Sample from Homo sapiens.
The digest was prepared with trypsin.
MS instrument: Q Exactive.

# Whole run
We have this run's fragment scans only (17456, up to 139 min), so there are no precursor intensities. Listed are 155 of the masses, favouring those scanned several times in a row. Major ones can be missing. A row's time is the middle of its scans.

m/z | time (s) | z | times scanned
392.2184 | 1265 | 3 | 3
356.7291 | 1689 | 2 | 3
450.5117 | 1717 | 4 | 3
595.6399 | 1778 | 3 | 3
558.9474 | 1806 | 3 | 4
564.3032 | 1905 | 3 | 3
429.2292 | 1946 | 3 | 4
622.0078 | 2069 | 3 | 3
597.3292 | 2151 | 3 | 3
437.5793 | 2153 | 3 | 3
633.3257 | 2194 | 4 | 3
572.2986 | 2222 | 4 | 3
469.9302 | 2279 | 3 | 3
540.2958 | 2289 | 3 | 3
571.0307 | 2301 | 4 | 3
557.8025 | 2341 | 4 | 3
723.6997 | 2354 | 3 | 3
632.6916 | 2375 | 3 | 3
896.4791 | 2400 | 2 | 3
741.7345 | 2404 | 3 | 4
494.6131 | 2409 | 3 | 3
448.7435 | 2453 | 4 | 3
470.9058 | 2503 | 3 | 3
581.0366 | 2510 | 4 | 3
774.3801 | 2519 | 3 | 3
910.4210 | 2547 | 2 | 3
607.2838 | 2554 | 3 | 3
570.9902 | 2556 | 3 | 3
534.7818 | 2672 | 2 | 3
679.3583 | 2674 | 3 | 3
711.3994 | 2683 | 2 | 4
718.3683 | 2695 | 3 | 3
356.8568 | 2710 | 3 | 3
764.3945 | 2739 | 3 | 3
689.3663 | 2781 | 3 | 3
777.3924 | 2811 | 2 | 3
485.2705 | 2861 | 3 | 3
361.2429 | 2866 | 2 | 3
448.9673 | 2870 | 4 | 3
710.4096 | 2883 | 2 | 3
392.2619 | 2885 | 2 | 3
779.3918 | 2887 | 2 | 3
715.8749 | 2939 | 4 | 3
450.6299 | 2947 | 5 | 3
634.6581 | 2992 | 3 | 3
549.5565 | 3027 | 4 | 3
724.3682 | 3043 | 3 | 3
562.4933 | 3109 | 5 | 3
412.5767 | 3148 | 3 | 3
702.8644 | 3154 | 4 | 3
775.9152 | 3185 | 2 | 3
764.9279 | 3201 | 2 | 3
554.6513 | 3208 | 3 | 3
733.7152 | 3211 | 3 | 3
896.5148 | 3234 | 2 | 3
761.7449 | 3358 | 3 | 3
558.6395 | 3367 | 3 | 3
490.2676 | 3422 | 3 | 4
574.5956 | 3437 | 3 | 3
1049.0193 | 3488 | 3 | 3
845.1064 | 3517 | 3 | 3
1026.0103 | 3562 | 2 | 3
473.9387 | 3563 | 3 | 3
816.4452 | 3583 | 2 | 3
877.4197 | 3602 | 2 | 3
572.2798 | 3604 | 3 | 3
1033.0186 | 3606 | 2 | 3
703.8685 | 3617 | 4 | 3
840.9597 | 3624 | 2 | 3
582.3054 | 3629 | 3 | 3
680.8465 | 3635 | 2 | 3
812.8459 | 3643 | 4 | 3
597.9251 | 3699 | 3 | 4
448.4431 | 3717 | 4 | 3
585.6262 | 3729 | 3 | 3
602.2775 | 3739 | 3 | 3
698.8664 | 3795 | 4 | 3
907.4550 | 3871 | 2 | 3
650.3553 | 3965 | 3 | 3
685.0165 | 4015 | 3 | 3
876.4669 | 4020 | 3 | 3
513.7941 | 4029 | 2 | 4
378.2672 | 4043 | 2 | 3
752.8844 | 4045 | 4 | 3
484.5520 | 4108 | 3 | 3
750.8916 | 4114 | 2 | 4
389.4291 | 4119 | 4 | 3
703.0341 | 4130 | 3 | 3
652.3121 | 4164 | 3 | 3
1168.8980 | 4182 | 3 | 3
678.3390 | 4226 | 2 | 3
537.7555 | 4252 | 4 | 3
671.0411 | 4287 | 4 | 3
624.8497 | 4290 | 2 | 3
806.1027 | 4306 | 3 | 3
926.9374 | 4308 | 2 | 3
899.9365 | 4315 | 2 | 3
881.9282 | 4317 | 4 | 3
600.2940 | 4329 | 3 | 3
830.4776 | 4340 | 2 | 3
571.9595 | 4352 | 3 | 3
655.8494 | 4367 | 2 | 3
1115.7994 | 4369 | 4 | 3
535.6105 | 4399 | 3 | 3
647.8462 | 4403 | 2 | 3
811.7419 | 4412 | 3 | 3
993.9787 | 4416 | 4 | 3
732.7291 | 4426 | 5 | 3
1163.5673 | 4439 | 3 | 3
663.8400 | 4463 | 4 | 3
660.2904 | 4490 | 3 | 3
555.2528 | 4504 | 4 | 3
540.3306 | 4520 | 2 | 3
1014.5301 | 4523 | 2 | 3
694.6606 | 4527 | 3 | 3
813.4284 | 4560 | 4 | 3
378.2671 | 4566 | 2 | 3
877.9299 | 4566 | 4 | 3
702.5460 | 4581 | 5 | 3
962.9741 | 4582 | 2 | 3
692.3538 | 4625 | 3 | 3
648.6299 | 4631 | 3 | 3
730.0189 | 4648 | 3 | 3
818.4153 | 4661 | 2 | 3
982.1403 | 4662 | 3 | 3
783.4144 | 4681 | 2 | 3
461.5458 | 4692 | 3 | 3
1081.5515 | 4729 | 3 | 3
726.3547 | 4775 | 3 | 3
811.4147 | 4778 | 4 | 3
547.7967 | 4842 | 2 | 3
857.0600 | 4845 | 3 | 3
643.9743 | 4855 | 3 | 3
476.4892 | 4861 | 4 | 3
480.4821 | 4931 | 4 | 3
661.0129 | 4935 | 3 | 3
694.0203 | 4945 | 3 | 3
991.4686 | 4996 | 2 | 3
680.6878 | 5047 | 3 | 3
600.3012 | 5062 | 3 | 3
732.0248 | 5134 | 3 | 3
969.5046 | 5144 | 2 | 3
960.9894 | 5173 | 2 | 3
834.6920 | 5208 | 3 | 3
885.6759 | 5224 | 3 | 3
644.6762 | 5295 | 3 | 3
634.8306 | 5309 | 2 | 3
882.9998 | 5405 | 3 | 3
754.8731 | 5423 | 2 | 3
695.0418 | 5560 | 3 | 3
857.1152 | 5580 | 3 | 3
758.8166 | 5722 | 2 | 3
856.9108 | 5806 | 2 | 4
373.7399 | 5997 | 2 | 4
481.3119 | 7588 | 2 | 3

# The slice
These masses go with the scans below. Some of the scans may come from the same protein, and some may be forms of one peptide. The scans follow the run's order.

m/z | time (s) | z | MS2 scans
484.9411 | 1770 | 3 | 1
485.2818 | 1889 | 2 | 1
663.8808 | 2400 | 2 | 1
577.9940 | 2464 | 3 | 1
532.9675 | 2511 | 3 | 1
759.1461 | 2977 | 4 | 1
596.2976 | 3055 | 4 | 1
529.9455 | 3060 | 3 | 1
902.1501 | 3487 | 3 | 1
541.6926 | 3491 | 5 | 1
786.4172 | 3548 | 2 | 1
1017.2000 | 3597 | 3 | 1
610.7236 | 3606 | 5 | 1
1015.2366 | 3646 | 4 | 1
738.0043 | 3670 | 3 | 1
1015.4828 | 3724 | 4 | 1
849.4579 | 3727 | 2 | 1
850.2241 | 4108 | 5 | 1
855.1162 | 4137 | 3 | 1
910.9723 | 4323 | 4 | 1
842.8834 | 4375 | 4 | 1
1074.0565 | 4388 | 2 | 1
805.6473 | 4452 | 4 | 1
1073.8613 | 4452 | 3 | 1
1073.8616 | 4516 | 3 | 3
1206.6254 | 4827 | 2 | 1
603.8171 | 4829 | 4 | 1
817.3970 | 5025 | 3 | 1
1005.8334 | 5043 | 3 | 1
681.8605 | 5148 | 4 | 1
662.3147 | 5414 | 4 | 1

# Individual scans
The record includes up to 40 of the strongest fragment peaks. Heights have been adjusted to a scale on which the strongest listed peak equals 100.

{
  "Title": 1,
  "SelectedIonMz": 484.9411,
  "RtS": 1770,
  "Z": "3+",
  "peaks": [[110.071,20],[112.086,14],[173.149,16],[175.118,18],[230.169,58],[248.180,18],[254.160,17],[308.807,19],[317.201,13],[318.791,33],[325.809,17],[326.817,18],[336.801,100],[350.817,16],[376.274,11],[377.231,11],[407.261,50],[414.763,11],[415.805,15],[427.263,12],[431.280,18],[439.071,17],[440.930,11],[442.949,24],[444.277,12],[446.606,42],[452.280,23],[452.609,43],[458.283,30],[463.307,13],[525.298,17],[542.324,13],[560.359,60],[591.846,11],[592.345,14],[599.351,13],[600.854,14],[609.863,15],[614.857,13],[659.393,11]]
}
Call: [TMT6plex]-SRS[Phospho]PRPSK[TMT6plex] - 0.98
Protein: Pre-mRNA-splicing factor CWC25 homolog (CWC25, Q9NXE8)
Labelled peaks: 112.086 [imm. R-NH3]; 230.169 [whole tag]; 317.201 [b1+]; 376.274 [y1+]; 407.261 [y5++]; 452.280 [p-H3PO4+++]; 463.307 [y2+]; 542.324 [b3-H3PO4+]; 560.359 [y3+]

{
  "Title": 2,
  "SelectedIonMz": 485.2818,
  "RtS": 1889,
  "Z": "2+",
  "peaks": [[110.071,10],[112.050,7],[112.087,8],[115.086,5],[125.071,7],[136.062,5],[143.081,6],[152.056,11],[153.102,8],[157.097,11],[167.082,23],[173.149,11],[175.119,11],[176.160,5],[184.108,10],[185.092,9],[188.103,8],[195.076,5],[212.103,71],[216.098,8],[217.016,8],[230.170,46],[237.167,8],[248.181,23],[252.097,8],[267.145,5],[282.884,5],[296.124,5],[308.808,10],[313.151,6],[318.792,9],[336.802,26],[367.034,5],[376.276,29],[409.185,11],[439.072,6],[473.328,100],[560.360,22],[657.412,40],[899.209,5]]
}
Call: [Acetyl]-NGPVSPK[TMT6plex] - 0.90; or [Acetyl]-NGVPSPK[TMT6plex] - 0.05
These differ by one swap of neighbours.
Protein: Isoform 3 of MAP7 domain-containing protein 1 (MAP7D1, Q3KQU3-3)
Labelled peaks for the leading candidate: 230.170 [whole tag]; 376.276 [y1+]; 473.328 [y2+]; 560.360 [y3+]

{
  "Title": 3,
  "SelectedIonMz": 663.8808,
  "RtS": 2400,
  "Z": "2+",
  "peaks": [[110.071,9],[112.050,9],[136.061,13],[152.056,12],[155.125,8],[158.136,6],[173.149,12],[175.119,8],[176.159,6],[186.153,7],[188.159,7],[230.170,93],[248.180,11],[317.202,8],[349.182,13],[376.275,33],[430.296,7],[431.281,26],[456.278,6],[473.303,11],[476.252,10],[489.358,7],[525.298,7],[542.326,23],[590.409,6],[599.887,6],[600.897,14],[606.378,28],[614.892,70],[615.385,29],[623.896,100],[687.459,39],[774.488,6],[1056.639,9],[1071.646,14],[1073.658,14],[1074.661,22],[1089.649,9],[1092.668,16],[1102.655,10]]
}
Call: [TMT6plex]-SRS[Phospho]PTIK[TMT6plex] - 0.99
Protein: Arginine/serine-rich protein PNISR (PNISR, Q8TF01)
Labelled peaks: 230.170 [whole tag]; 317.202 [b1+]; 376.275 [y1+]; 456.278 [b2-NH3+]; 473.303 [b2+]; 489.358 [y2+]; 542.326 [b3-H3PO4+]; 590.409 [y3+]; 614.892 [p-H3PO4++]; 687.459 [y4+]

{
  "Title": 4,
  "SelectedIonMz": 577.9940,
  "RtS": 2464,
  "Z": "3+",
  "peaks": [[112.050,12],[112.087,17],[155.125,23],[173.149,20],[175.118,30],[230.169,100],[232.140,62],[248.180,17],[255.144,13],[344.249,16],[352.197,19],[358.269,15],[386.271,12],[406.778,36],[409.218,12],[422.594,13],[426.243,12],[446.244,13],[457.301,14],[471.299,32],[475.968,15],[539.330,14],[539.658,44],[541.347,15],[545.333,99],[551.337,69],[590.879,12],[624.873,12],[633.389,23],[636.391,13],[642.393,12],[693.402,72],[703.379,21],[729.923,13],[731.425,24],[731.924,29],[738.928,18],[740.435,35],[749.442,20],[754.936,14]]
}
Call: [TMT6plex]-RK[TMT6plex]S[Phospho]EPAVGPPR - 0.99
Protein: Sorbin and SH3 domain-containing protein 2 (SORBS2, O94875)
Labelled peaks: 112.087 [imm. R-NH3]; 175.118 [y1+]; 230.169 [whole tag]; 255.144 [y2-NH3+]; 352.197 [y3-NH3+]; 386.271 [b1+]; 406.778 [b3-H3PO4++]; 409.218 [y4-NH3+]; 426.243 [y4+]; 446.244 [y9-H3PO4++]; 471.299 [b4-H3PO4++]; 545.333 [p-H3PO4+++]; 624.873 [y10-H3PO4++]; 633.389 [b8-H3PO4++]; 693.402 [y7+]

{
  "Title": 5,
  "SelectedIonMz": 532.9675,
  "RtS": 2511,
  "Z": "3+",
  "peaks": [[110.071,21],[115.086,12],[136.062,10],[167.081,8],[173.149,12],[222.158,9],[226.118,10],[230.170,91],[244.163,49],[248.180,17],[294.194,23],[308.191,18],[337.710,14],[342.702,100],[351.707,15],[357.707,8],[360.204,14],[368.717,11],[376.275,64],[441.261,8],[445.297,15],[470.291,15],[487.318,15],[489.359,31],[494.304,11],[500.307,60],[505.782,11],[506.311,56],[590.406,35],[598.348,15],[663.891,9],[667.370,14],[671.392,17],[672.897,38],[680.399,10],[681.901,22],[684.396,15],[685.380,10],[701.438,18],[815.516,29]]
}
Call: [TMT6plex]-TRQS[Phospho]PQTLK[TMT6plex] - 0.99
Protein: Serine/threonine-protein kinase VRK3 (VRK3, Q8IV63)
Labelled peaks: 226.118 [int. PQ]; 230.170 [whole tag]; 244.163 [b2++]; 308.191 [b3++]; 342.702 [b4-H3PO4++]; 376.275 [y1+]; 470.291 [b2-NH3+]; 487.318 [b2+]; 489.359 [y2+]; 500.307 [p-H3PO4+++]; 505.782 [b7-H3PO4++]; 590.406 [y3+]; 598.348 [b3-NH3+]; 684.396 [b4-H3PO4+]; 701.438 [y4-NH3+]; 815.516 [y5+]

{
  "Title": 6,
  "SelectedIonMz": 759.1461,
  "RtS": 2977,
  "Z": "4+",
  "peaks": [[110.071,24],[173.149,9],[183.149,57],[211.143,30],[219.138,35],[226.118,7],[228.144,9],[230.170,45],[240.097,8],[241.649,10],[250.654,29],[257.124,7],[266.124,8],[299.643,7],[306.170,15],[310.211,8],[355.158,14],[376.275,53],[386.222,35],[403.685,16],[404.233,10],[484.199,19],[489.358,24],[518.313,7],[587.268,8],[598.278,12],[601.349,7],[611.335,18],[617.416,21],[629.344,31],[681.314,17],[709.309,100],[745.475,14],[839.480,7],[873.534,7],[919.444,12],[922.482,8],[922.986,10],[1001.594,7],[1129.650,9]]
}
Call: [TMT6plex]-SS[Phospho]PQPLVATPSQHHQQQQQQIK[TMT6plex] - 0.70; or [TMT6plex]-S[Phospho]SPQPLVATPSQHHQQQQQQIK[TMT6plex] - 0.25
Positional isomers that this scan does not fully resolve.
Protein: CXXC-type zinc finger protein 1 (CXXC1, Q9P0U4)
Labelled peaks for the leading candidate: 110.071 [imm. H]; 183.149 [int. PL-CO]; 211.143 [int. PL]; 226.118 [int. PQ]; 230.170 [whole tag]; 257.124 [int. QQ]; 266.124 [int. QH]; 310.211 [int. PLV]; 376.275 [y1+]; 386.222 [b2-H3PO4+]; 484.199 [b2+]; 489.358 [y2+]; 587.268 [int. PSQHH]; 611.335 [b4-H3PO4+]; 617.416 [y3+]; 681.314 [a4+]; 709.309 [b4+]; 745.475 [y4+]; 873.534 [y5+]; 919.444 [b6+]; 922.482 [y13++]; 922.986 [y13++ isotope]; 1001.594 [y6+]; 1129.650 [y7+]

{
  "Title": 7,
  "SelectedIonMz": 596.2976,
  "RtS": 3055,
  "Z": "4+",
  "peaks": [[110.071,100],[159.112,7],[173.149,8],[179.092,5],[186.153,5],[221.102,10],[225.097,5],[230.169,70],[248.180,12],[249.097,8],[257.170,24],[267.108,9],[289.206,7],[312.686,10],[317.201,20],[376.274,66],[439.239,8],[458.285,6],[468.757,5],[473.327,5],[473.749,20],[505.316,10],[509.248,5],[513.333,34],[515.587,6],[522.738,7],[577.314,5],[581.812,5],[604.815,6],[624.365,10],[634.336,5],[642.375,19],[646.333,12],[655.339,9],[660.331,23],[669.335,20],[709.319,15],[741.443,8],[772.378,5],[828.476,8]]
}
Call: [TMT6plex]-SPYGSRS[Phospho]PFEHSVEHK[TMT6plex] - 0.95
Protein: Chromodomain-helicase-DNA-binding protein 1 (CHD1, O14646)
Labelled peaks: 110.071 [imm. H]; 225.097 [int. HS]; 230.169 [whole tag]; 249.097 [int. EH-H2O]; 257.170 [y2++]; 267.108 [int. EH]; 289.206 [a1+]; 312.686 [y3-H2O++]; 317.201 [b1+]; 376.274 [y1+]; 439.239 [b6++]; 473.749 [b7-H3PO4++]; 513.333 [y2+]; 522.738 [b7++]; 577.314 [b3+]; 624.365 [y3-H2O+]; 634.336 [b4+]; 642.375 [y3+]; 660.331 [b10-H3PO4++]; 709.319 [b10++]; 741.443 [y4+]; 772.378 [b12-H3PO4++]; 828.476 [y5+]

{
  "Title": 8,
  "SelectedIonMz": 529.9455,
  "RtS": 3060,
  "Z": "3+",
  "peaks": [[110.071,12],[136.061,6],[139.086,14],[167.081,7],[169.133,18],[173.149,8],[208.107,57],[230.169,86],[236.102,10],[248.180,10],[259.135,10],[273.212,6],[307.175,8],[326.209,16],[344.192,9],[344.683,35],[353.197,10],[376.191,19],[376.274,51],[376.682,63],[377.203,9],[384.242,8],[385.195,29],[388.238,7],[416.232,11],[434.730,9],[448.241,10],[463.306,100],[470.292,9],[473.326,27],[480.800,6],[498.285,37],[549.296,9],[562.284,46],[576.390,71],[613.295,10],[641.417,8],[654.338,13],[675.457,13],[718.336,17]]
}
Call: [TMT6plex]-M[Oxidation]ANSS[Phospho]PVLSK[TMT6plex] - 0.80; or [TMT6plex]-M[Oxidation]ANS[Phospho]SPVLSK[TMT6plex] - 0.20
Positional isomers that this scan does not fully resolve.
Protein: Pre-mRNA-splicing factor CWC25 homolog (CWC25, Q9NXE8)
Labelled peaks for the leading candidate: 230.169 [whole tag]; 376.274 [y1+]; 377.203 [b1+]; 384.242 [b2-CH4SO+]; 448.241 [b2+]; 463.306 [y2+]; 498.285 [b3-CH4SO+]; 562.284 [b3+]; 576.390 [y3+]; 675.457 [y4+]; 718.336 [b5-H3PO4+]

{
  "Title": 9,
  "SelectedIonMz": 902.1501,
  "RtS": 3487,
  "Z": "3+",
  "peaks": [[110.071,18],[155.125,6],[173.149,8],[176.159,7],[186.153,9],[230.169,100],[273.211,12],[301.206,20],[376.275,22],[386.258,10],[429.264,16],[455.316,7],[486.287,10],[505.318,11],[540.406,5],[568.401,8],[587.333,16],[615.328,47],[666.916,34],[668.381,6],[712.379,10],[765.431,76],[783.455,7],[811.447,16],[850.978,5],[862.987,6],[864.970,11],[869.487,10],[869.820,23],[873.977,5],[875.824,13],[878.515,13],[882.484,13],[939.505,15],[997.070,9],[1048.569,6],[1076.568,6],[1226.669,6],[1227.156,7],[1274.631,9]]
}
Call: [TMT6plex]-AQGEPVAGHES[Phospho]PK[TMT6plex]IPYEK[TMT6plex] - 0.99
Protein: Protein transport protein Sec31A (SEC31A, O94979)
Labelled peaks: 110.071 [imm. H]; 230.169 [whole tag]; 273.211 [a1+]; 301.206 [b1+]; 376.275 [y1+]; 429.264 [b2+]; 455.316 [int. PK[TMT6plex]]; 486.287 [b3+]; 505.318 [y2+]; 568.401 [int. PK[TMT6plex]I]; 587.333 [a4+]; 615.328 [b4+]; 666.916 [y7++]; 668.381 [y3+]; 712.379 [b5+]; 765.431 [y4+]; 783.455 [a6+]; 811.447 [b6+]; 862.987 [y11-H3PO4++]; 864.970 [b13-H3PO4++]; 869.487 [p-H3PO4+++]; 869.820 [p-H3PO4+++ isotope]; 878.515 [y5+]; 882.484 [b7+]; 939.505 [b8+]; 1048.569 [a9+]; 1076.568 [b9+]; 1274.631 [b11-H3PO4+]

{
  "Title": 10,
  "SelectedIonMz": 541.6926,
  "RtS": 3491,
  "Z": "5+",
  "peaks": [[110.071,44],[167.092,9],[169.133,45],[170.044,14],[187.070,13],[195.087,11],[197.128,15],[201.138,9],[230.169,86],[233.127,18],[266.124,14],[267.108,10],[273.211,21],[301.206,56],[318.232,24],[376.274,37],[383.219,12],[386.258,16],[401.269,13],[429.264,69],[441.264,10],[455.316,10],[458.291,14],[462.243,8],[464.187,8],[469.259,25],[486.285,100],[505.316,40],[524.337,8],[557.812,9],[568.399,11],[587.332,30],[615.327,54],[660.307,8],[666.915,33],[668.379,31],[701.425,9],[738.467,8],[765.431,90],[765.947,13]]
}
Same neutral mass as scan 9, in a different charge state and at about the same time. Recurring here: that scan's b2+, b3+, b4+, y1+, y2+, y3+, y4+ and y7++.
Call: [TMT6plex]-AQGEPVAGHES[Phospho]PK[TMT6plex]IPYEK[TMT6plex] - 0.99
Protein: Protein transport protein Sec31A (SEC31A, O94979)
Labelled peaks: 110.071 [imm. H]; 167.092 [int. GH-CO]; 169.133 [int. PV-CO]; 187.070 [int. GE]; 195.087 [int. GH]; 197.128 [int. PV]; 230.169 [whole tag]; 266.124 [int. AGH]; 267.108 [int. HE]; 273.211 [a1+]; 301.206 [b1+]; 376.274 [y1+]; 383.219 [y4++]; 401.269 [a2+]; 429.264 [b2+]; 455.316 [int. PK[TMT6plex]]; 458.291 [a3+]; 462.243 [int. PVAGH]; 469.259 [b3-NH3+]; 486.285 [b3+]; 505.316 [y2+]; 568.399 [int. PK[TMT6plex]I]; 587.332 [a4+]; 615.327 [b4+]; 666.915 [y7++]; 668.379 [y3+]; 701.425 [y8-H3PO4++]; 765.431 [y4+]; 765.947 [y9-H3PO4++]

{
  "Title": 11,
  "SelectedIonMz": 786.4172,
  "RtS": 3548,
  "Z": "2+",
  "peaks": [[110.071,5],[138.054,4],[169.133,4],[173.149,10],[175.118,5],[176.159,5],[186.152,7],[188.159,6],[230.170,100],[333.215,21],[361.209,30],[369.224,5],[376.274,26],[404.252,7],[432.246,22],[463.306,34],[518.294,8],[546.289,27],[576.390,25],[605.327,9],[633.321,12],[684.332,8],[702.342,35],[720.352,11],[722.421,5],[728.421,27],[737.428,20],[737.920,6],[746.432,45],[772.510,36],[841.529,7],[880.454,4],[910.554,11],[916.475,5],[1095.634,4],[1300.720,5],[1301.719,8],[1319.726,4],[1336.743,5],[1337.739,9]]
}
Call: [TMT6plex]-MANSS[Phospho]PVLSK[TMT6plex] - 0.99
Protein: Pre-mRNA-splicing factor CWC25 homolog (CWC25, Q9NXE8)
Labelled peaks: 230.170 [whole tag]; 333.215 [a1+]; 361.209 [b1+]; 376.274 [y1+]; 404.252 [a2+]; 432.246 [b2+]; 463.306 [y2+]; 518.294 [a3+]; 546.289 [b3+]; 576.390 [y3+]; 605.327 [a4+]; 633.321 [b4+]; 702.342 [b5-H3PO4+]; 737.428 [p-H3PO4++]; 772.510 [y5+]; 841.529 [y6-H3PO4+]

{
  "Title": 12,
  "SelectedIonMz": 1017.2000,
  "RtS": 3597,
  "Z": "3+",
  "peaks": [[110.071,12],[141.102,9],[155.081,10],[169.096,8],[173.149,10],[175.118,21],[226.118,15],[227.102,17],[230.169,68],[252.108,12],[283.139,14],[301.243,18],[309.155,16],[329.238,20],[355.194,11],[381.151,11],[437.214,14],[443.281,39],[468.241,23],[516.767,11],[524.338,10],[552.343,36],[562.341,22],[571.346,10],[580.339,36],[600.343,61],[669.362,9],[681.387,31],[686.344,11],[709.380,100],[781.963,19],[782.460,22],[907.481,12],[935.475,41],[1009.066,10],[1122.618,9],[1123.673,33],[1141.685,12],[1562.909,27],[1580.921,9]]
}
Call: [TMT6plex]-VNHEPEPAGGATPGATLPK[TMT6plex]S[Phospho]PSQLR - 0.85; or something else - 0.15
Protein: Myc box-dependent-interacting protein 1 (BIN1, O00499)
Labelled peaks: 110.071 [imm. H]; 141.102 [int. PA-CO]; 155.081 [int. PG]; 169.096 [int. PA]; 175.118 [y1+]; 226.118 [int. PAG]; 227.102 [int. EP]; 230.169 [whole tag]; 252.108 [int. NH]; 283.139 [int. PAGG]; 301.243 [a1+]; 329.238 [b1+]; 355.194 [b4++]; 381.151 [int. NHE]; 443.281 [b2+]; 468.241 [b6++]; 516.767 [b7++]; 552.343 [a3+]; 580.339 [b3+]; 600.343 [y5+]; 669.362 [y6-H3PO4+]; 681.387 [a4+]; 686.344 [b12-H2O++]; 709.380 [b4+]; 781.963 [y13-H3PO4++]; 782.460 [y13-H3PO4++ isotope]; 907.481 [a6+]; 935.475 [b6+]; 1009.066 [y19-H3PO4++]; 1123.673 [y8-H3PO4+]; 1562.909 [y13-H3PO4+]

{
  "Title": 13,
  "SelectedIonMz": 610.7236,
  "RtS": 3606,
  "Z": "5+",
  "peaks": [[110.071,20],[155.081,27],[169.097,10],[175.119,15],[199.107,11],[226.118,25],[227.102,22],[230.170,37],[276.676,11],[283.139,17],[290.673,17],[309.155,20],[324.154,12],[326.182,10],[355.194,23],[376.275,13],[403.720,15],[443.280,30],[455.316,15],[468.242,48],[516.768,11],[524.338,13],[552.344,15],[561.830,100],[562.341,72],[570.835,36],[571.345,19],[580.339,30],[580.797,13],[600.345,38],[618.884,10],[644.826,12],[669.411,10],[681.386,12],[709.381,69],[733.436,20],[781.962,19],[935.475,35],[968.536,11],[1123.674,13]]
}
The same neutral mass as scan 12, at another charge and at about the same time. Shared peaks include scan 12's b3+, b4+, b4++, b6+, b6++, b7++, y1+ and y5+.
Call: [TMT6plex]-VNHEPEPAGGATPGATLPK[TMT6plex]S[Phospho]PSQLR - 0.98
Protein: Myc box-dependent-interacting protein 1 (BIN1, O00499)
Labelled peaks: 110.071 [imm. H]; 155.081 [int. PG]; 169.097 [int. PA]; 175.119 [y1+]; 199.107 [int. TP]; 226.118 [int. PAG]; 227.102 [int. EP]; 230.170 [whole tag]; 283.139 [int. PAGG]; 290.673 [b3++]; 324.154 [int. PEP]; 355.194 [b4++]; 403.720 [b5++]; 443.280 [b2+]; 455.316 [int. PK[TMT6plex]]; 468.242 [b6++]; 516.768 [b7++]; 552.344 [a3+]; 580.339 [b3+]; 580.797 [b9++]; 600.345 [y5+]; 618.884 [y9-H3PO4++]; 644.826 [b11++]; 669.411 [y10-H3PO4++]; 681.386 [a4+]; 709.381 [b4+]; 733.436 [y12-H3PO4++]; 781.962 [y13-H3PO4++]; 935.475 [b6+]; 1123.674 [y8-H3PO4+]

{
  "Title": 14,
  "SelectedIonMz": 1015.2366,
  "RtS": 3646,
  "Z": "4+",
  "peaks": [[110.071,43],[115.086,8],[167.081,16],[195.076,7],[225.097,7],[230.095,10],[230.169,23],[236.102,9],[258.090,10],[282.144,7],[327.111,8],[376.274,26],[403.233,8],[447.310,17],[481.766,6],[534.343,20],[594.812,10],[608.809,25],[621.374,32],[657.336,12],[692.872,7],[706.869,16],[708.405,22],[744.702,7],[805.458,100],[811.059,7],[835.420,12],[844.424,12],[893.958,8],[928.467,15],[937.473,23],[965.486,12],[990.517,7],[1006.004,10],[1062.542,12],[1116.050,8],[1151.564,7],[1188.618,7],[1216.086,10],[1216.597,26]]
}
Call: [TMT6plex]-YRPENTPEPVSTSVSHYGAEPTTVS[Phospho]PC[Carbamidomethyl]PSSSAK[TMT6plex] - 0.75; or [TMT6plex]-YRPENTPEPVSTSVSHYGAEPTT[Phospho]VSPC[Carbamidomethyl]PSSSAK[TMT6plex] - 0.15; or [TMT6plex]-YRPENTPEPVSTSVSHYGAEPT[Phospho]TVSPC[Carbamidomethyl]PSSSAK[TMT6plex] - 0.10
Positional isomers that this scan does not fully resolve.
Protein: Tyrosine-protein kinase Yes (YES1, P07947)
Labelled peaks for the leading candidate: 110.071 [imm. H]; 225.097 [int. SH]; 230.095 [int. PC[Carbamidomethyl]-CO]; 230.169 [whole tag]; 258.090 [int. PC[Carbamidomethyl]]; 376.274 [y1+]; 403.233 [y6++]; 447.310 [y2+]; 534.343 [y3+]; 608.809 [b8++]; 621.374 [y4+]; 657.336 [b9++]; 706.869 [b10++]; 708.405 [y5+]; 805.458 [y6+]; 811.059 [b20+++]; 835.420 [b13-H2O++]; 844.424 [b13++]; 893.958 [b14++]; 928.467 [b15-H2O++]; 937.473 [b15++]; 965.486 [y7+]; 990.517 [b6+]; 1006.004 [b16++]; 1062.542 [y8+]; 1116.050 [b18++]; 1151.564 [b19++]; 1216.086 [b20++]; 1216.597 [b20++ isotope]

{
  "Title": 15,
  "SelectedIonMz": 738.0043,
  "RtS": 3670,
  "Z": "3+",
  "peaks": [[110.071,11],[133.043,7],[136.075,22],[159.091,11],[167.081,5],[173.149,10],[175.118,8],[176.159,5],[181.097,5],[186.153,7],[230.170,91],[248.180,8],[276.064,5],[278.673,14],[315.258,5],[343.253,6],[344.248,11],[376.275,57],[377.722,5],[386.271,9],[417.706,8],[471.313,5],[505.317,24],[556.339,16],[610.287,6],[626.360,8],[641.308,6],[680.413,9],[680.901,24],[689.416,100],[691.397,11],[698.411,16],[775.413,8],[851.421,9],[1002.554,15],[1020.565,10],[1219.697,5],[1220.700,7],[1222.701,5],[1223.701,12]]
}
Call: [TMT6plex]-RTS[Phospho]PTAYC[Carbamidomethyl]DC[Carbamidomethyl]WEK[TMT6plex] - 0.85; or [TMT6plex]-RT[Phospho]SPTAYC[Carbamidomethyl]DC[Carbamidomethyl]WEK[TMT6plex] - 0.10
Positional isomers that this scan does not fully resolve.
Protein: E3 ubiquitin-protein ligase UBR5 (UBR5, O95071)
Labelled peaks for the leading candidate: 133.043 [imm. C(cam)]; 136.075 [imm. Y]; 159.091 [imm. W]; 230.170 [whole tag]; 278.673 [b3-H3PO4++]; 376.275 [y1+]; 377.722 [b5-H3PO4++]; 386.271 [b1+]; 417.706 [b5-H2O++]; 505.317 [y2+]; 556.339 [b3-H3PO4+]; 691.397 [y3+]; 851.421 [y4+]

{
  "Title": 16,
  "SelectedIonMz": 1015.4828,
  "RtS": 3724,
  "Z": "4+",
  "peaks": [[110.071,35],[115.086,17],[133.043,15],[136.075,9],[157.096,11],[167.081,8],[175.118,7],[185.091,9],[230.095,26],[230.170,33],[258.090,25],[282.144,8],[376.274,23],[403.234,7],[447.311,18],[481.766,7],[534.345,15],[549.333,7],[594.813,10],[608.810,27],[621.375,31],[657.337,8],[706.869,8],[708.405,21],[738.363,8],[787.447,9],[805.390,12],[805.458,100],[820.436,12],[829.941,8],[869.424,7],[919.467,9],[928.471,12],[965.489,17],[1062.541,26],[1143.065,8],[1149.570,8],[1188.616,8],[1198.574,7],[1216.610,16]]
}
Call: [TMT6plex]-YRPENTPEPVSTSVS[Phospho]HYGAEPTTVSPC[Carbamidomethyl]PSSSAK[TMT6plex] picked at isotope +1 - 0.25; or [TMT6plex]-YRPENTPEPVSTS[Phospho]VSHYGAEPTTVSPC[Carbamidomethyl]PSSSAK[TMT6plex] picked at isotope +1 - 0.25; or [TMT6plex]-YRPENTPEPVST[Phospho]SVSHYGAEPTTVSPC[Carbamidomethyl]PSSSAK[TMT6plex] picked at isotope +1 - 0.15; or [TMT6plex]-YRPENTPEPVS[Phospho]TSVSHYGAEPTTVSPC[Carbamidomethyl]PSSSAK[TMT6plex] picked at isotope +1 - 0.15; or something else - 0.20
Positional isomers that this scan does not fully resolve.
Protein: Tyrosine-protein kinase Yes (YES1, P07947)
Labelled peaks for the leading candidate: 110.071 [imm. H]; 133.043 [imm. C(cam)]; 136.075 [imm. Y]; 157.096 [int. SP-CO]; 167.081 [int. SP-H2O]; 185.091 [int. SP]; 230.095 [int. PC[Carbamidomethyl]-CO]; 230.170 [whole tag]; 258.090 [int. PC[Carbamidomethyl]]; 376.274 [y1+]; 403.234 [y6++]; 447.311 [y2+]; 534.345 [y3+]; 549.333 [b2+]; 608.810 [b8++]; 621.375 [y4+]; 657.337 [b9++]; 706.869 [b10++]; 708.405 [y5+]; 787.447 [y6-H2O+]; 805.458 [y6+]; 928.471 [b15-H3PO4++]; 965.489 [y7+]; 1062.541 [y8+]; 1149.570 [y9+]; 1188.616 [a8+]; 1216.610 [b8+]

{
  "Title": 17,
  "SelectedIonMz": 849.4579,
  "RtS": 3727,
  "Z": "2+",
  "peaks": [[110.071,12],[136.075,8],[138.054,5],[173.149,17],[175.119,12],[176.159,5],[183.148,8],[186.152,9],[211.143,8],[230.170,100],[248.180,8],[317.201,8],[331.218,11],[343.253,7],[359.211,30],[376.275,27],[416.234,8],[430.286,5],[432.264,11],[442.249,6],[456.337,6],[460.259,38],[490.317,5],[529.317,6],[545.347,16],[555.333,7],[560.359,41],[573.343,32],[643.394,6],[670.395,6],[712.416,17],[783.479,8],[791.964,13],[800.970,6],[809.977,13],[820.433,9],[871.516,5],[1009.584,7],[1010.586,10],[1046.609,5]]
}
Call: [TMT6plex]-ETLPISST[Phospho]PSK[TMT6plex] - 0.80; or [TMT6plex]-ETLPISS[Phospho]TPSK[TMT6plex] - 0.10; or [TMT6plex]-ETLPIS[Phospho]STPSK[TMT6plex] - 0.05
Positional isomers that this scan does not fully resolve.
Protein: Forkhead box protein M1 (FOXM1, Q08050)
Labelled peaks for the leading candidate: 183.148 [int. LP-CO]; 211.143 [int. LP]; 230.170 [whole tag]; 331.218 [a1+]; 359.211 [b1+]; 376.275 [y1+]; 432.264 [a2+]; 442.249 [b2-H2O+]; 460.259 [b2+]; 545.347 [a3+]; 555.333 [b3-H2O+]; 560.359 [y3+]; 573.343 [b3+]; 643.394 [y4-H3PO4+]; 670.395 [b4+]; 783.479 [b5+]

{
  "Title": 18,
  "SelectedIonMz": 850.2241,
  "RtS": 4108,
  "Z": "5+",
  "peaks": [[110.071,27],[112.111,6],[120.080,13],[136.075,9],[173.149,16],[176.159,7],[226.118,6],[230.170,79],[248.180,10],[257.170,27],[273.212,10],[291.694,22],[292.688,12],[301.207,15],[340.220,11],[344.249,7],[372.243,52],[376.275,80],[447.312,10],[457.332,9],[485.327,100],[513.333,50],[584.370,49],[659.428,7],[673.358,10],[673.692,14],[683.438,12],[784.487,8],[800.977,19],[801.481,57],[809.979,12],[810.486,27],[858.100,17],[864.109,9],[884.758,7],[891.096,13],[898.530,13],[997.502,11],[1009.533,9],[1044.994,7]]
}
Call: [TMT6plex]-AAIPPPVYEEQDRPRS[Phospho]PTGPSNSFLANM[Oxidation]GGTVAHK[TMT6plex] picked at isotope +1 - 0.60; or [TMT6plex]-AAIPPPVYEEQDRPRSPTGPSN[Deamidated]S[Phospho]FLANM[Oxidation]GGTVAHK[TMT6plex] - 0.05; or [TMT6plex]-AAIPPPVYEEQDRPRSPTGPSNS[Phospho]FLANM[Oxidation]GGTVAHK[TMT6plex] picked at isotope +1 - 0.05; or something else - 0.30
Protein: Splicing factor 45 (RBM17, Q96I25), if the peptide is right
Labelled peaks for the leading candidate: 110.071 [imm. H]; 120.080 [imm. F]; 136.075 [imm. Y]; 230.170 [whole tag]; 257.170 [y2++]; 273.212 [a1+]; 292.688 [y3++]; 301.207 [b1+]; 344.249 [a2+]; 372.243 [b2+]; 376.275 [y1+]; 457.332 [a3+]; 485.327 [b3+]; 513.333 [y2+]; 584.370 [y3+]; 683.438 [y4+]; 784.487 [y5+]; 898.530 [y7+]; 1009.533 [b16-H3PO4++]

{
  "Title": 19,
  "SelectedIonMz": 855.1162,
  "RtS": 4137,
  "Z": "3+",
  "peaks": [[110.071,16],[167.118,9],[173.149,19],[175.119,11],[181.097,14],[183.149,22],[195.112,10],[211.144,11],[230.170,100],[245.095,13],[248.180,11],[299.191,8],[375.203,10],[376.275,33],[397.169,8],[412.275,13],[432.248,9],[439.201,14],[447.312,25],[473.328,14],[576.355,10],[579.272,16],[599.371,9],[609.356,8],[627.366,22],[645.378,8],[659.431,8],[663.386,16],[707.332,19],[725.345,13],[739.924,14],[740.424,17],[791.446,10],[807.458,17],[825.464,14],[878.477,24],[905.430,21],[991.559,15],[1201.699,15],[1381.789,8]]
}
Call: [TMT6plex]-S[Phospho]LSQPTPPPM[Oxidation]PILSQSEAK[TMT6plex] picked at isotope +1 - 0.99
Protein: Microtubule-actin cross-linking factor 1, isoforms 1/2/3/4/5 (MACF1, Q9UPN3)
Labelled peaks: 167.118 [int. PP-CO]; 183.149 [int. PI-CO]; 195.112 [int. PP]; 211.144 [int. PI]; 230.170 [whole tag]; 245.095 [int. PM[Oxidation]]; 376.275 [y1+]; 397.169 [b1+]; 412.275 [b2-H3PO4+]; 439.201 [int. PPPM[Oxidation]]; 447.312 [y2+]; 576.355 [y3+]; 579.272 [b3-H2O+]; 627.366 [b4-H3PO4+]; 645.378 [y4-H2O+]; 663.386 [y4+]; 707.332 [b4-H2O+]; 725.345 [b4+]; 791.446 [y5+]; 825.464 [b6-H3PO4+]; 878.477 [y6+]; 905.430 [b6-H2O+]; 991.559 [y7+]; 1201.699 [y9+]; 1381.789 [y11-CH4SO+]

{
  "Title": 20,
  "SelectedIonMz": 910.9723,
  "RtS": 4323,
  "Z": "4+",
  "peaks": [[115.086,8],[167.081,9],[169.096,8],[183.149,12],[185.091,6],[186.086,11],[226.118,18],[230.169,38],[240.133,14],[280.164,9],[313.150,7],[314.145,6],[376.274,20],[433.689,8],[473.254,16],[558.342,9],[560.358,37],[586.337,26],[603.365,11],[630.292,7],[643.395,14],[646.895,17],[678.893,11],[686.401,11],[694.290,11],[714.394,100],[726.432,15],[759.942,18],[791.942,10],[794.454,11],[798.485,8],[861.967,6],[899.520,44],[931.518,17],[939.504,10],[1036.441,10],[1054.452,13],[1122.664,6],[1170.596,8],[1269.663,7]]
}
Call: [TMT6plex]-ENLQPQSSGVQGQVPIS[Phospho]PEPLQRPEM[Oxidation]LK[TMT6plex] - 0.90
Protein: CUE domain-containing protein 2 (CUEDC2, Q9H467)
Labelled peaks: 230.169 [whole tag]; 313.150 [int. PQS]; 314.145 [int. QGQ]; 376.274 [y1+]; 473.254 [b2+]; 558.342 [a3+]; 586.337 [b3+]; 646.895 [y9-CH4SO++]; 678.893 [y9++]; 686.401 [a4+]; 714.394 [b4+]; 759.942 [y11-CH4SO++]; 791.942 [y11++]; 798.485 [y5-CH4SO+]; 931.518 [y14-H3PO4++]; 939.504 [b6+]; 1170.596 [b9+]; 1269.663 [b10+]

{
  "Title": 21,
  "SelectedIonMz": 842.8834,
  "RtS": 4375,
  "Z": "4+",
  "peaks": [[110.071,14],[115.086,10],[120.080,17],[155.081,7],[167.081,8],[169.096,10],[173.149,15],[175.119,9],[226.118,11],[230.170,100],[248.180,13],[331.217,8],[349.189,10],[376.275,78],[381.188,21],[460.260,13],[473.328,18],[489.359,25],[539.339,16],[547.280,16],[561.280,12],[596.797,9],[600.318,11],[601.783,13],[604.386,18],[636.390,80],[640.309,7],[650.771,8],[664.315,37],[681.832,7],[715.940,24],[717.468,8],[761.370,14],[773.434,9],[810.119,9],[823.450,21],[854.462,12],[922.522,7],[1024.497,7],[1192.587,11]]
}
Call: [TMT6plex]-TEM[Oxidation]GPPPS[Phospho]PASTC[Carbamidomethyl]SDASSIASSASMPYK[TMT6plex] - 0.90
Protein: E3 ubiquitin-protein ligase UBR5 (UBR5, O95071)
Labelled peaks: 230.170 [whole tag]; 331.217 [b1+]; 376.275 [y1+]; 460.260 [b2+]; 539.339 [y2+]; 600.318 [b4-CH4SO+]; 636.390 [y3+]; 664.315 [b4+]; 761.370 [b5+]; 854.462 [y5+]; 1024.497 [b8-H3PO4+]; 1192.587 [b10-H3PO4+]

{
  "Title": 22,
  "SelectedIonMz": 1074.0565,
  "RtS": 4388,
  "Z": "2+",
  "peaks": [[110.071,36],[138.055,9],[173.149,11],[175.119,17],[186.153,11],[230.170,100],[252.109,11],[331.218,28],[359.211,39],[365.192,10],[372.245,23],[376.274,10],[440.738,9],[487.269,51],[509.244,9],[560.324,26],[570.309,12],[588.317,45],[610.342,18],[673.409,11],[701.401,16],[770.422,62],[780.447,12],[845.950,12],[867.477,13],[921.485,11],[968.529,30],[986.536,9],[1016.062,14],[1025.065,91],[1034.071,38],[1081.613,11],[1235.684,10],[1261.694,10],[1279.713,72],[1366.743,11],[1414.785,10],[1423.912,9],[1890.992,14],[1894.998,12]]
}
Call: [TMT6plex]-EQTLS[Phospho]PTITSGLHNIAR - 0.98
Protein: Protein transport protein Sec31A (SEC31A, O94979)
Labelled peaks: 110.071 [imm. H]; 175.119 [y1+]; 230.170 [whole tag]; 252.109 [int. HN]; 331.218 [a1+]; 359.211 [b1+]; 365.192 [int. LHN]; 487.269 [b2+]; 560.324 [a3+]; 570.309 [b3-H2O+]; 588.317 [b3+]; 610.342 [y5+]; 673.409 [a4+]; 701.401 [b4+]; 770.422 [b5-H3PO4+]; 780.447 [y7+]; 845.950 [b14-H3PO4++]; 867.477 [y8+]; 968.529 [y9+]; 1025.065 [p-H3PO4++]; 1081.613 [y10+]; 1261.694 [y12-H2O+]; 1279.713 [y12+]

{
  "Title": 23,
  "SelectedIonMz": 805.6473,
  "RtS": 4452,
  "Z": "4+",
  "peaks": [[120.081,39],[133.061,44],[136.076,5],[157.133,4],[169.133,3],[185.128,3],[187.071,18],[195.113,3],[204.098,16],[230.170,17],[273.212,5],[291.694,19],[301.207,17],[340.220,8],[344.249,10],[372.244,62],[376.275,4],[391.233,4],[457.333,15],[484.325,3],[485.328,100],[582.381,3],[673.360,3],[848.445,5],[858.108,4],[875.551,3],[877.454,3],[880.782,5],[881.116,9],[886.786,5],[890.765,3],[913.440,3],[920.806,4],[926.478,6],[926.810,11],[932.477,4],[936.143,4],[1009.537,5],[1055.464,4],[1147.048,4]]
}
Call: [TMT6plex]-AAIPPPVYEEQDRPRS[Phospho]PTGPSNSFLAN - 0.75; or [TMT6plex]-AAIPPPVYEEQDRPRSPTGPSNS[Phospho]FLAN - 0.05; or [TMT6plex]-AAIPPPVYEEQDRPRSPTGPS[Phospho]NSFLAN - 0.05; or something else - 0.15
Positional isomers that this scan does not fully resolve.
Protein: Splicing factor 45 (RBM17, Q96I25)
Labelled peaks for the leading candidate: 120.081 [imm. F]; 133.061 [y1+]; 136.076 [imm. Y]; 157.133 [int. AI-CO]; 185.128 [int. AI]; 187.071 [y2-NH3+]; 195.113 [int. PP]; 204.098 [y2+]; 230.170 [whole tag]; 273.212 [a1+]; 301.207 [b1+]; 344.249 [a2+]; 372.244 [b2+]; 391.233 [int. PPPV]; 457.333 [a3+]; 485.328 [b3+]; 582.381 [b4+]; 848.445 [b13++]; 875.551 [b7+]; 1009.537 [b16-H3PO4++]

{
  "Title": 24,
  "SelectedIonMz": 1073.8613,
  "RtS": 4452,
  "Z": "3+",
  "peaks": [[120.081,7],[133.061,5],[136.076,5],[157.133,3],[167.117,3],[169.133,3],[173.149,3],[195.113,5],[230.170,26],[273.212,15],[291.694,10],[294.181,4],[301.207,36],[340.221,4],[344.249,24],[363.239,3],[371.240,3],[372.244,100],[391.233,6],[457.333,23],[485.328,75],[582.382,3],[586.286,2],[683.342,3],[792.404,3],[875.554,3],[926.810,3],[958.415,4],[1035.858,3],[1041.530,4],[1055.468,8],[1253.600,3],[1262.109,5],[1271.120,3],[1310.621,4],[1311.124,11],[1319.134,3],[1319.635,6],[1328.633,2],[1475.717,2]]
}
Call: [TMT6plex]-AAIPPPVYEEQDRPRS[Phospho]PTGPSNSFLAN - 0.25; or [TMT6plex]-AAIPPPVYEEQDRPRSPTGPSNS[Phospho]FLAN - 0.15; or [TMT6plex]-AAIPPPVYEEQDRPRSPTGPS[Phospho]NSFLAN - 0.10; or [TMT6plex]-AAIPPPVYEEQDRPRSPT[Phospho]GPSNSFLAN - 0.05; or something else - 0.45
Positional isomers that this scan does not fully resolve.
Protein: Splicing factor 45 (RBM17, Q96I25), if the peptide is right
Labelled peaks for the leading candidate: 120.081 [imm. F]; 133.061 [y1+]; 136.076 [imm. Y]; 167.117 [int. PP-CO]; 195.113 [int. PP]; 230.170 [whole tag]; 273.212 [a1+]; 294.181 [int. PPV]; 301.207 [b1+]; 344.249 [a2+]; 372.244 [b2+]; 391.233 [int. PPPV]; 457.333 [a3+]; 485.328 [b3+]; 582.382 [b4+]; 586.286 [int. PPVYE]; 683.342 [int. PPPVYE]; 875.554 [b7+]; 1319.134 [y24-H3PO4++]; 1319.635 [y24-H3PO4++ isotope]

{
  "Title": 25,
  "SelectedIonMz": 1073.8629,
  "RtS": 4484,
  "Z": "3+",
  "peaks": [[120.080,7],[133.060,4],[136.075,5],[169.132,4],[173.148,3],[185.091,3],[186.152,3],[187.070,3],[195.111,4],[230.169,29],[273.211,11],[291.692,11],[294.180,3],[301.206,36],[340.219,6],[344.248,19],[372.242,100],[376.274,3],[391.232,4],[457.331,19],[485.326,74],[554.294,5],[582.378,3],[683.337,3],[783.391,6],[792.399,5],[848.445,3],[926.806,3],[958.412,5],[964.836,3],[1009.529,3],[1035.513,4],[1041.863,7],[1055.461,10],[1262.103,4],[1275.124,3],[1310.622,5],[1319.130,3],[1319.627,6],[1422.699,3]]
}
Call: [TMT6plex]-AAIPPPVYEEQDRPRS[Phospho]PTGPSNSFLAN - 0.75; or [TMT6plex]-AAIPPPVYEEQDRPRSPTGPSNS[Phospho]FLAN - 0.05; or [TMT6plex]-AAIPPPVYEEQDRPRSPTGPS[Phospho]NSFLAN - 0.05; or something else - 0.15
Positional isomers that this scan does not fully resolve.
Protein: Splicing factor 45 (RBM17, Q96I25)
Labelled peaks for the leading candidate: 120.080 [imm. F]; 133.060 [y1+]; 136.075 [imm. Y]; 185.091 [int. PS]; 187.070 [y2-NH3+]; 195.111 [int. PP]; 230.169 [whole tag]; 273.211 [a1+]; 294.180 [int. PPV]; 301.206 [b1+]; 344.248 [a2+]; 372.242 [b2+]; 391.232 [int. PPPV]; 457.331 [a3+]; 485.326 [b3+]; 554.294 [int. PPPVY]; 582.378 [b4+]; 683.337 [int. PPPVYE]; 848.445 [b13++]; 1009.529 [b16-H3PO4++]; 1319.130 [y24-H3PO4++]; 1319.627 [y24-H3PO4++ isotope]

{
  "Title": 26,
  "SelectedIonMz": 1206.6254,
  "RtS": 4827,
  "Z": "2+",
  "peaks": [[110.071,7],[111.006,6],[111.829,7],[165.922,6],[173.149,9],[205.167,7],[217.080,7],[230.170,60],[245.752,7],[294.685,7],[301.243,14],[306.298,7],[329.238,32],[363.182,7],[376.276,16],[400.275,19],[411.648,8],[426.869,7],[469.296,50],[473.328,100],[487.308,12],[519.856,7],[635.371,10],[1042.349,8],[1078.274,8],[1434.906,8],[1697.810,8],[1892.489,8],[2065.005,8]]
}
Call: [TMT6plex]-VAS[Phospho]PSPSGSVLFTDEGVPK[TMT6plex] - 0.40; or [TMT6plex]-VASPS[Phospho]PSGSVLFTDEGVPK[TMT6plex] - 0.35; or something else - 0.25
Positional isomers that this scan does not fully resolve.
Protein: Isoform 2 of NADH dehydrogenase [ubiquinone] flavoprotein 3, mitochondrial (NDUFV3, P56181-2), if the peptide is right
Labelled peaks for the leading candidate: 217.080 [int. TD]; 230.170 [whole tag]; 301.243 [a1+]; 329.238 [b1+]; 376.276 [y1+]; 400.275 [b2+]; 469.296 [b3-H3PO4+]; 473.328 [y2+]

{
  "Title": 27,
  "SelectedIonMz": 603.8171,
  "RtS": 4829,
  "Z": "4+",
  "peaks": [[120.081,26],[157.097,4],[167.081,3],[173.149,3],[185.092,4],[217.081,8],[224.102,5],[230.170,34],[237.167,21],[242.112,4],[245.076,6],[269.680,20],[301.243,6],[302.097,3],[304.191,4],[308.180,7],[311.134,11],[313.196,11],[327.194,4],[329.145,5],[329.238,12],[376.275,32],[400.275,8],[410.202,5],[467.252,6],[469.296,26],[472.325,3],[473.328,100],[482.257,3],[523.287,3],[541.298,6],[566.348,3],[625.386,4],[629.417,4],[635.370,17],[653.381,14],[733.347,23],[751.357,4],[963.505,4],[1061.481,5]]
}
Call: [TMT6plex]-VAS[Phospho]PSPSGSVLFTDEGVPK[TMT6plex] - 0.90
Protein: Isoform 2 of NADH dehydrogenase [ubiquinone] flavoprotein 3, mitochondrial (NDUFV3, P56181-2)
Labelled peaks: 120.081 [imm. F]; 157.097 [int. GV]; 167.081 [int. PS-H2O]; 185.092 [int. PS]; 217.081 [int. TD]; 224.102 [int. PSG-H2O]; 230.170 [whole tag]; 237.167 [y2++]; 242.112 [int. PSG]; 245.076 [int. DE]; 301.243 [a1+]; 302.097 [int. DEG]; 329.145 [int. SPSG]; 329.238 [b1+]; 376.275 [y1+]; 400.275 [b2+]; 469.296 [b3-H3PO4+]; 473.328 [y2+]; 541.298 [int. PSGSVL]; 566.348 [b4-H3PO4+]; 629.417 [y4+]; 653.381 [b5-H3PO4+]; 733.347 [b5-H2O+]; 751.357 [b5+]; 1061.481 [b9-H2O+]

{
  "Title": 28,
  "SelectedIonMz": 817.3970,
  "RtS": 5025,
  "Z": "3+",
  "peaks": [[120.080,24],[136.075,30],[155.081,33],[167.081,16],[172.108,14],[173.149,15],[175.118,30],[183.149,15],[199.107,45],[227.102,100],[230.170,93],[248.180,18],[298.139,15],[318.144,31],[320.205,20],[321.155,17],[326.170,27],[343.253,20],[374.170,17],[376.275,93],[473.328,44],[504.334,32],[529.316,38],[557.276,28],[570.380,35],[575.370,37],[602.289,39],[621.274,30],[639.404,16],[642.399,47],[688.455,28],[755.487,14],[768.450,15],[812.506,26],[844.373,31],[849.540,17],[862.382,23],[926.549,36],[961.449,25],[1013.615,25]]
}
Call: [TMT6plex]-LGELLGNPEGQSLGSS[Phospho]PSQDR - 0.60; or [TMT6plex]-LGELLGNPEGQSLGS[Phospho]SPSQDR - 0.20; or [TMT6plex]-LGELLGNPEGQS[Phospho]LGSSPSQDR - 0.10
Positional isomers that this scan does not fully resolve.
Protein: Zinc finger protein 623 (ZNF623, O75123)
Labelled peaks for the leading candidate: 175.118 [y1+]; 230.170 [whole tag]; 343.253 [b1+]; 529.316 [b3+]; 602.289 [y5+]; 642.399 [b4+]; 755.487 [b5+]; 812.506 [b6+]; 926.549 [b7+]

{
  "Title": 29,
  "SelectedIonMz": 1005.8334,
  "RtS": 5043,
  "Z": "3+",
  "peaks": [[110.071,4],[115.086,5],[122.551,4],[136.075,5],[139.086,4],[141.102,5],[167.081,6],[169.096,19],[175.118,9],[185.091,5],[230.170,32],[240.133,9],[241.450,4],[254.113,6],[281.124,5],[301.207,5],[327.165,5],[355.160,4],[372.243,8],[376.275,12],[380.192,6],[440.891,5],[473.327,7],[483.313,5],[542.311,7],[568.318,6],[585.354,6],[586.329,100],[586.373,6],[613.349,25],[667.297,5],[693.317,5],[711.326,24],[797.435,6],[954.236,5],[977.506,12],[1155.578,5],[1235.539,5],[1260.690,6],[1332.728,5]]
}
Call: [TMT6plex]-AAS[Phospho]TAPSSTSTPAASSAGLIYIDPSNLR - 0.70; or [TMT6plex]-AAST[Phospho]APSSTSTPAASSAGLIYIDPSNLR - 0.20
Positional isomers that this scan does not fully resolve.
Protein: E3 ubiquitin-protein ligase UBR5 (UBR5, O95071)
Labelled peaks for the leading candidate: 136.075 [imm. Y]; 141.102 [int. AP-CO]; 167.081 [int. PS-H2O]; 169.096 [int. AP]; 175.118 [y1+]; 185.091 [int. PS]; 230.170 [whole tag]; 240.133 [int. PAA]; 301.207 [b1+]; 327.165 [int. PAAS]; 372.243 [b2+]; 542.311 [b4-H3PO4+]; 568.318 [y5-H2O+]; 586.329 [y5+]; 613.349 [b5-H3PO4+]; 693.317 [b5-H2O+]; 711.326 [b5+]; 797.435 [b7-H3PO4+]; 977.506 [y8+]; 1260.690 [y11+]

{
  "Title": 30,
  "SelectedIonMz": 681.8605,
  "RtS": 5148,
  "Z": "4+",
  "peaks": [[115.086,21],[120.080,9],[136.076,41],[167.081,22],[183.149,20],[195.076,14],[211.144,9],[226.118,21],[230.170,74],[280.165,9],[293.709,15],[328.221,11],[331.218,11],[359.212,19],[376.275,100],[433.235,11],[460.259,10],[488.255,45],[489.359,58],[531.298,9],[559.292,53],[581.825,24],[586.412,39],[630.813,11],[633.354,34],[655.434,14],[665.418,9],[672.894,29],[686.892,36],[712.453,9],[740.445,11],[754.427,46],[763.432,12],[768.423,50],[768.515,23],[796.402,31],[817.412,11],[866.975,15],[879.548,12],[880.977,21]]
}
Call: [TMT6plex]-EEAPAS[Phospho]PLRPLYPQIS[Phospho]PLK[TMT6plex] - 0.99
Protein: Forkhead box protein K1 (FOXK1, P85037)
Labelled peaks: 136.076 [imm. Y]; 183.149 [int. PL-CO]; 211.144 [int. PL]; 226.118 [int. PQ]; 230.170 [whole tag]; 293.709 [y3++]; 328.221 [y4-H3PO4++]; 331.218 [a1+]; 359.212 [b1+]; 376.275 [y1+]; 460.259 [a2+]; 488.255 [b2+]; 489.359 [y2+]; 531.298 [a3+]; 559.292 [b3+]; 581.825 [b9-H3PO4++]; 586.412 [y3+]; 630.813 [b9++]; 655.434 [y4-H3PO4+]; 686.892 [b11-H3PO4++]; 740.445 [int. PLRPLY]; 768.423 [b12-H3PO4++]; 768.515 [y5-H3PO4+]; 796.402 [b6-H3PO4+]; 817.412 [b12++]; 880.977 [b14-H3PO4++]

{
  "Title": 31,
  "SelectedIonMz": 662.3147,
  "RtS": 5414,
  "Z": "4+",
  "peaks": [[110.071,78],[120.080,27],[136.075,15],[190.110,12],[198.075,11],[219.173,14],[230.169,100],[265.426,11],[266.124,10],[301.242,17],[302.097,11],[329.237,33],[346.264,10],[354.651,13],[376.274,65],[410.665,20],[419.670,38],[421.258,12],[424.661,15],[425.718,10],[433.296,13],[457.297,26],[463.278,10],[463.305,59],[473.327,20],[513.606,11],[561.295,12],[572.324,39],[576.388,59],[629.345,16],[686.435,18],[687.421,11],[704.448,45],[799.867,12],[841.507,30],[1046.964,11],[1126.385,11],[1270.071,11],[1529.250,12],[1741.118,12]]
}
Call: unknown

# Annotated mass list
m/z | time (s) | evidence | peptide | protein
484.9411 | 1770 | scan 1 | [TMT6plex]-SRS[Phospho]PRPSK[TMT6plex] | CWC25
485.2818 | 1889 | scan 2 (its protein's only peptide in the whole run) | [Acetyl]-NGPVSPK[TMT6plex] | MAP7D1 (rests on one peptide)
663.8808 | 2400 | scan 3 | [TMT6plex]-SRS[Phospho]PTIK[TMT6plex] | PNISR
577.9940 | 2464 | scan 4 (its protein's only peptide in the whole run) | [TMT6plex]-RK[TMT6plex]S[Phospho]EPAVGPPR | SORBS2 (rests on one peptide)
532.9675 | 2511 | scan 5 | [TMT6plex]-TRQS[Phospho]PQTLK[TMT6plex] | VRK3
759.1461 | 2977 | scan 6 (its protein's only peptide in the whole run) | [TMT6plex]-SS[Phospho]PQPLVATPSQHHQQQQQQIK[TMT6plex] (site uncertain) | CXXC1 (rests on one peptide)
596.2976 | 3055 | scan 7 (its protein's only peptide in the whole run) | [TMT6plex]-SPYGSRS[Phospho]PFEHSVEHK[TMT6plex] | CHD1 (rests on one peptide)
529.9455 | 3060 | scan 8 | [TMT6plex]-M[Oxidation]ANSS[Phospho]PVLSK[TMT6plex] (site uncertain) | CWC25
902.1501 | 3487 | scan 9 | [TMT6plex]-AQGEPVAGHES[Phospho]PK[TMT6plex]IPYEK[TMT6plex] | SEC31A
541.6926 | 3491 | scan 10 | [TMT6plex]-AQGEPVAGHES[Phospho]PK[TMT6plex]IPYEK[TMT6plex] | SEC31A
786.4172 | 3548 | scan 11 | [TMT6plex]-MANSS[Phospho]PVLSK[TMT6plex] | CWC25
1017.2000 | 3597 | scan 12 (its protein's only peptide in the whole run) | [TMT6plex]-VNHEPEPAGGATPGATLPK[TMT6plex]S[Phospho]PSQLR | BIN1 (rests on one peptide)
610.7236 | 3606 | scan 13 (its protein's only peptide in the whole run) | [TMT6plex]-VNHEPEPAGGATPGATLPK[TMT6plex]S[Phospho]PSQLR | BIN1 (rests on one peptide)
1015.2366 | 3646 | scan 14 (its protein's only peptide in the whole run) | [TMT6plex]-YRPENTPEPVSTSVSHYGAEPTTVS[Phospho]PC[Carbamidomethyl]PSSSAK[TMT6plex] (site uncertain) | YES1 (rests on one peptide)
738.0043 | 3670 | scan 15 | [TMT6plex]-RTS[Phospho]PTAYC[Carbamidomethyl]DC[Carbamidomethyl]WEK[TMT6plex] (site uncertain) | UBR5
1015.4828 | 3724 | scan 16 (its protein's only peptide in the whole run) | [TMT6plex]-YRPENTPEPVSTSVS[Phospho]HYGAEPTTVSPC[Carbamidomethyl]PSSSAK[TMT6plex] picked at isotope +1 (site uncertain) | YES1 (rests on one peptide)
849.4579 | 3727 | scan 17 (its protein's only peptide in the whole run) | [TMT6plex]-ETLPISST[Phospho]PSK[TMT6plex] (site uncertain) | FOXM1 (rests on one peptide)
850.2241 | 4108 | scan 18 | [TMT6plex]-AAIPPPVYEEQDRPRS[Phospho]PTGPSNSFLANM[Oxidation]GGTVAHK[TMT6plex] picked at isotope +1 (uncertain) | RBM17, if the peptide is right
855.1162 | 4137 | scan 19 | [TMT6plex]-S[Phospho]LSQPTPPPM[Oxidation]PILSQSEAK[TMT6plex] picked at isotope +1 | MACF1
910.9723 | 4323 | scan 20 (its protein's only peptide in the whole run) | [TMT6plex]-ENLQPQSSGVQGQVPIS[Phospho]PEPLQRPEM[Oxidation]LK[TMT6plex] | CUEDC2 (rests on one peptide)
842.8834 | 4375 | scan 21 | [TMT6plex]-TEM[Oxidation]GPPPS[Phospho]PASTC[Carbamidomethyl]SDASSIASSASMPYK[TMT6plex] | UBR5
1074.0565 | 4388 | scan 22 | [TMT6plex]-EQTLS[Phospho]PTITSGLHNIAR | SEC31A
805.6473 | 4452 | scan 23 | [TMT6plex]-AAIPPPVYEEQDRPRS[Phospho]PTGPSNSFLAN (site uncertain) | RBM17
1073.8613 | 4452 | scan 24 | [TMT6plex]-AAIPPPVYEEQDRPRS[Phospho]PTGPSNSFLAN (only a guess) | RBM17, if the peptide is right
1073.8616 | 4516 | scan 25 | [TMT6plex]-AAIPPPVYEEQDRPRS[Phospho]PTGPSNSFLAN (site uncertain) | RBM17
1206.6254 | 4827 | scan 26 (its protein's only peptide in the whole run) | [TMT6plex]-VAS[Phospho]PSPSGSVLFTDEGVPK[TMT6plex] (only a guess) | NDUFV3, if the peptide is right (rests on one peptide)
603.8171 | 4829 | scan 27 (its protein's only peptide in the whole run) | [TMT6plex]-VAS[Phospho]PSPSGSVLFTDEGVPK[TMT6plex] | NDUFV3 (rests on one peptide)
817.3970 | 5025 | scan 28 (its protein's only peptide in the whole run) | [TMT6plex]-LGELLGNPEGQSLGSS[Phospho]PSQDR (site uncertain) | ZNF623 (rests on one peptide)
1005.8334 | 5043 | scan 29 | [TMT6plex]-AAS[Phospho]TAPSSTSTPAASSAGLIYIDPSNLR (site uncertain) | UBR5
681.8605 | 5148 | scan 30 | [TMT6plex]-EEAPAS[Phospho]PLRPLYPQIS[Phospho]PLK[TMT6plex] | FOXK1
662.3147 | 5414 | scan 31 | unknown | -

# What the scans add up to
- Scans 1, 8 and 11: 2 peptides of Pre-mRNA-splicing factor CWC25 homolog (CWC25, Q9NXE8). These scans cover residues 214-223 and 293-300 of its 425 residues.
- Scans 9, 10 and 22: 2 peptides of Protein transport protein Sec31A (SEC31A, O94979). These scans cover residues 789-806 and 1159-1175 of its 1220 residues.
- Scans 15, 21 and 29: 3 peptides of E3 ubiquitin-protein ligase UBR5 (UBR5, O95071). These scans cover residues 605-632, 1225-1237 and 1726-1753 of its 2799 residues.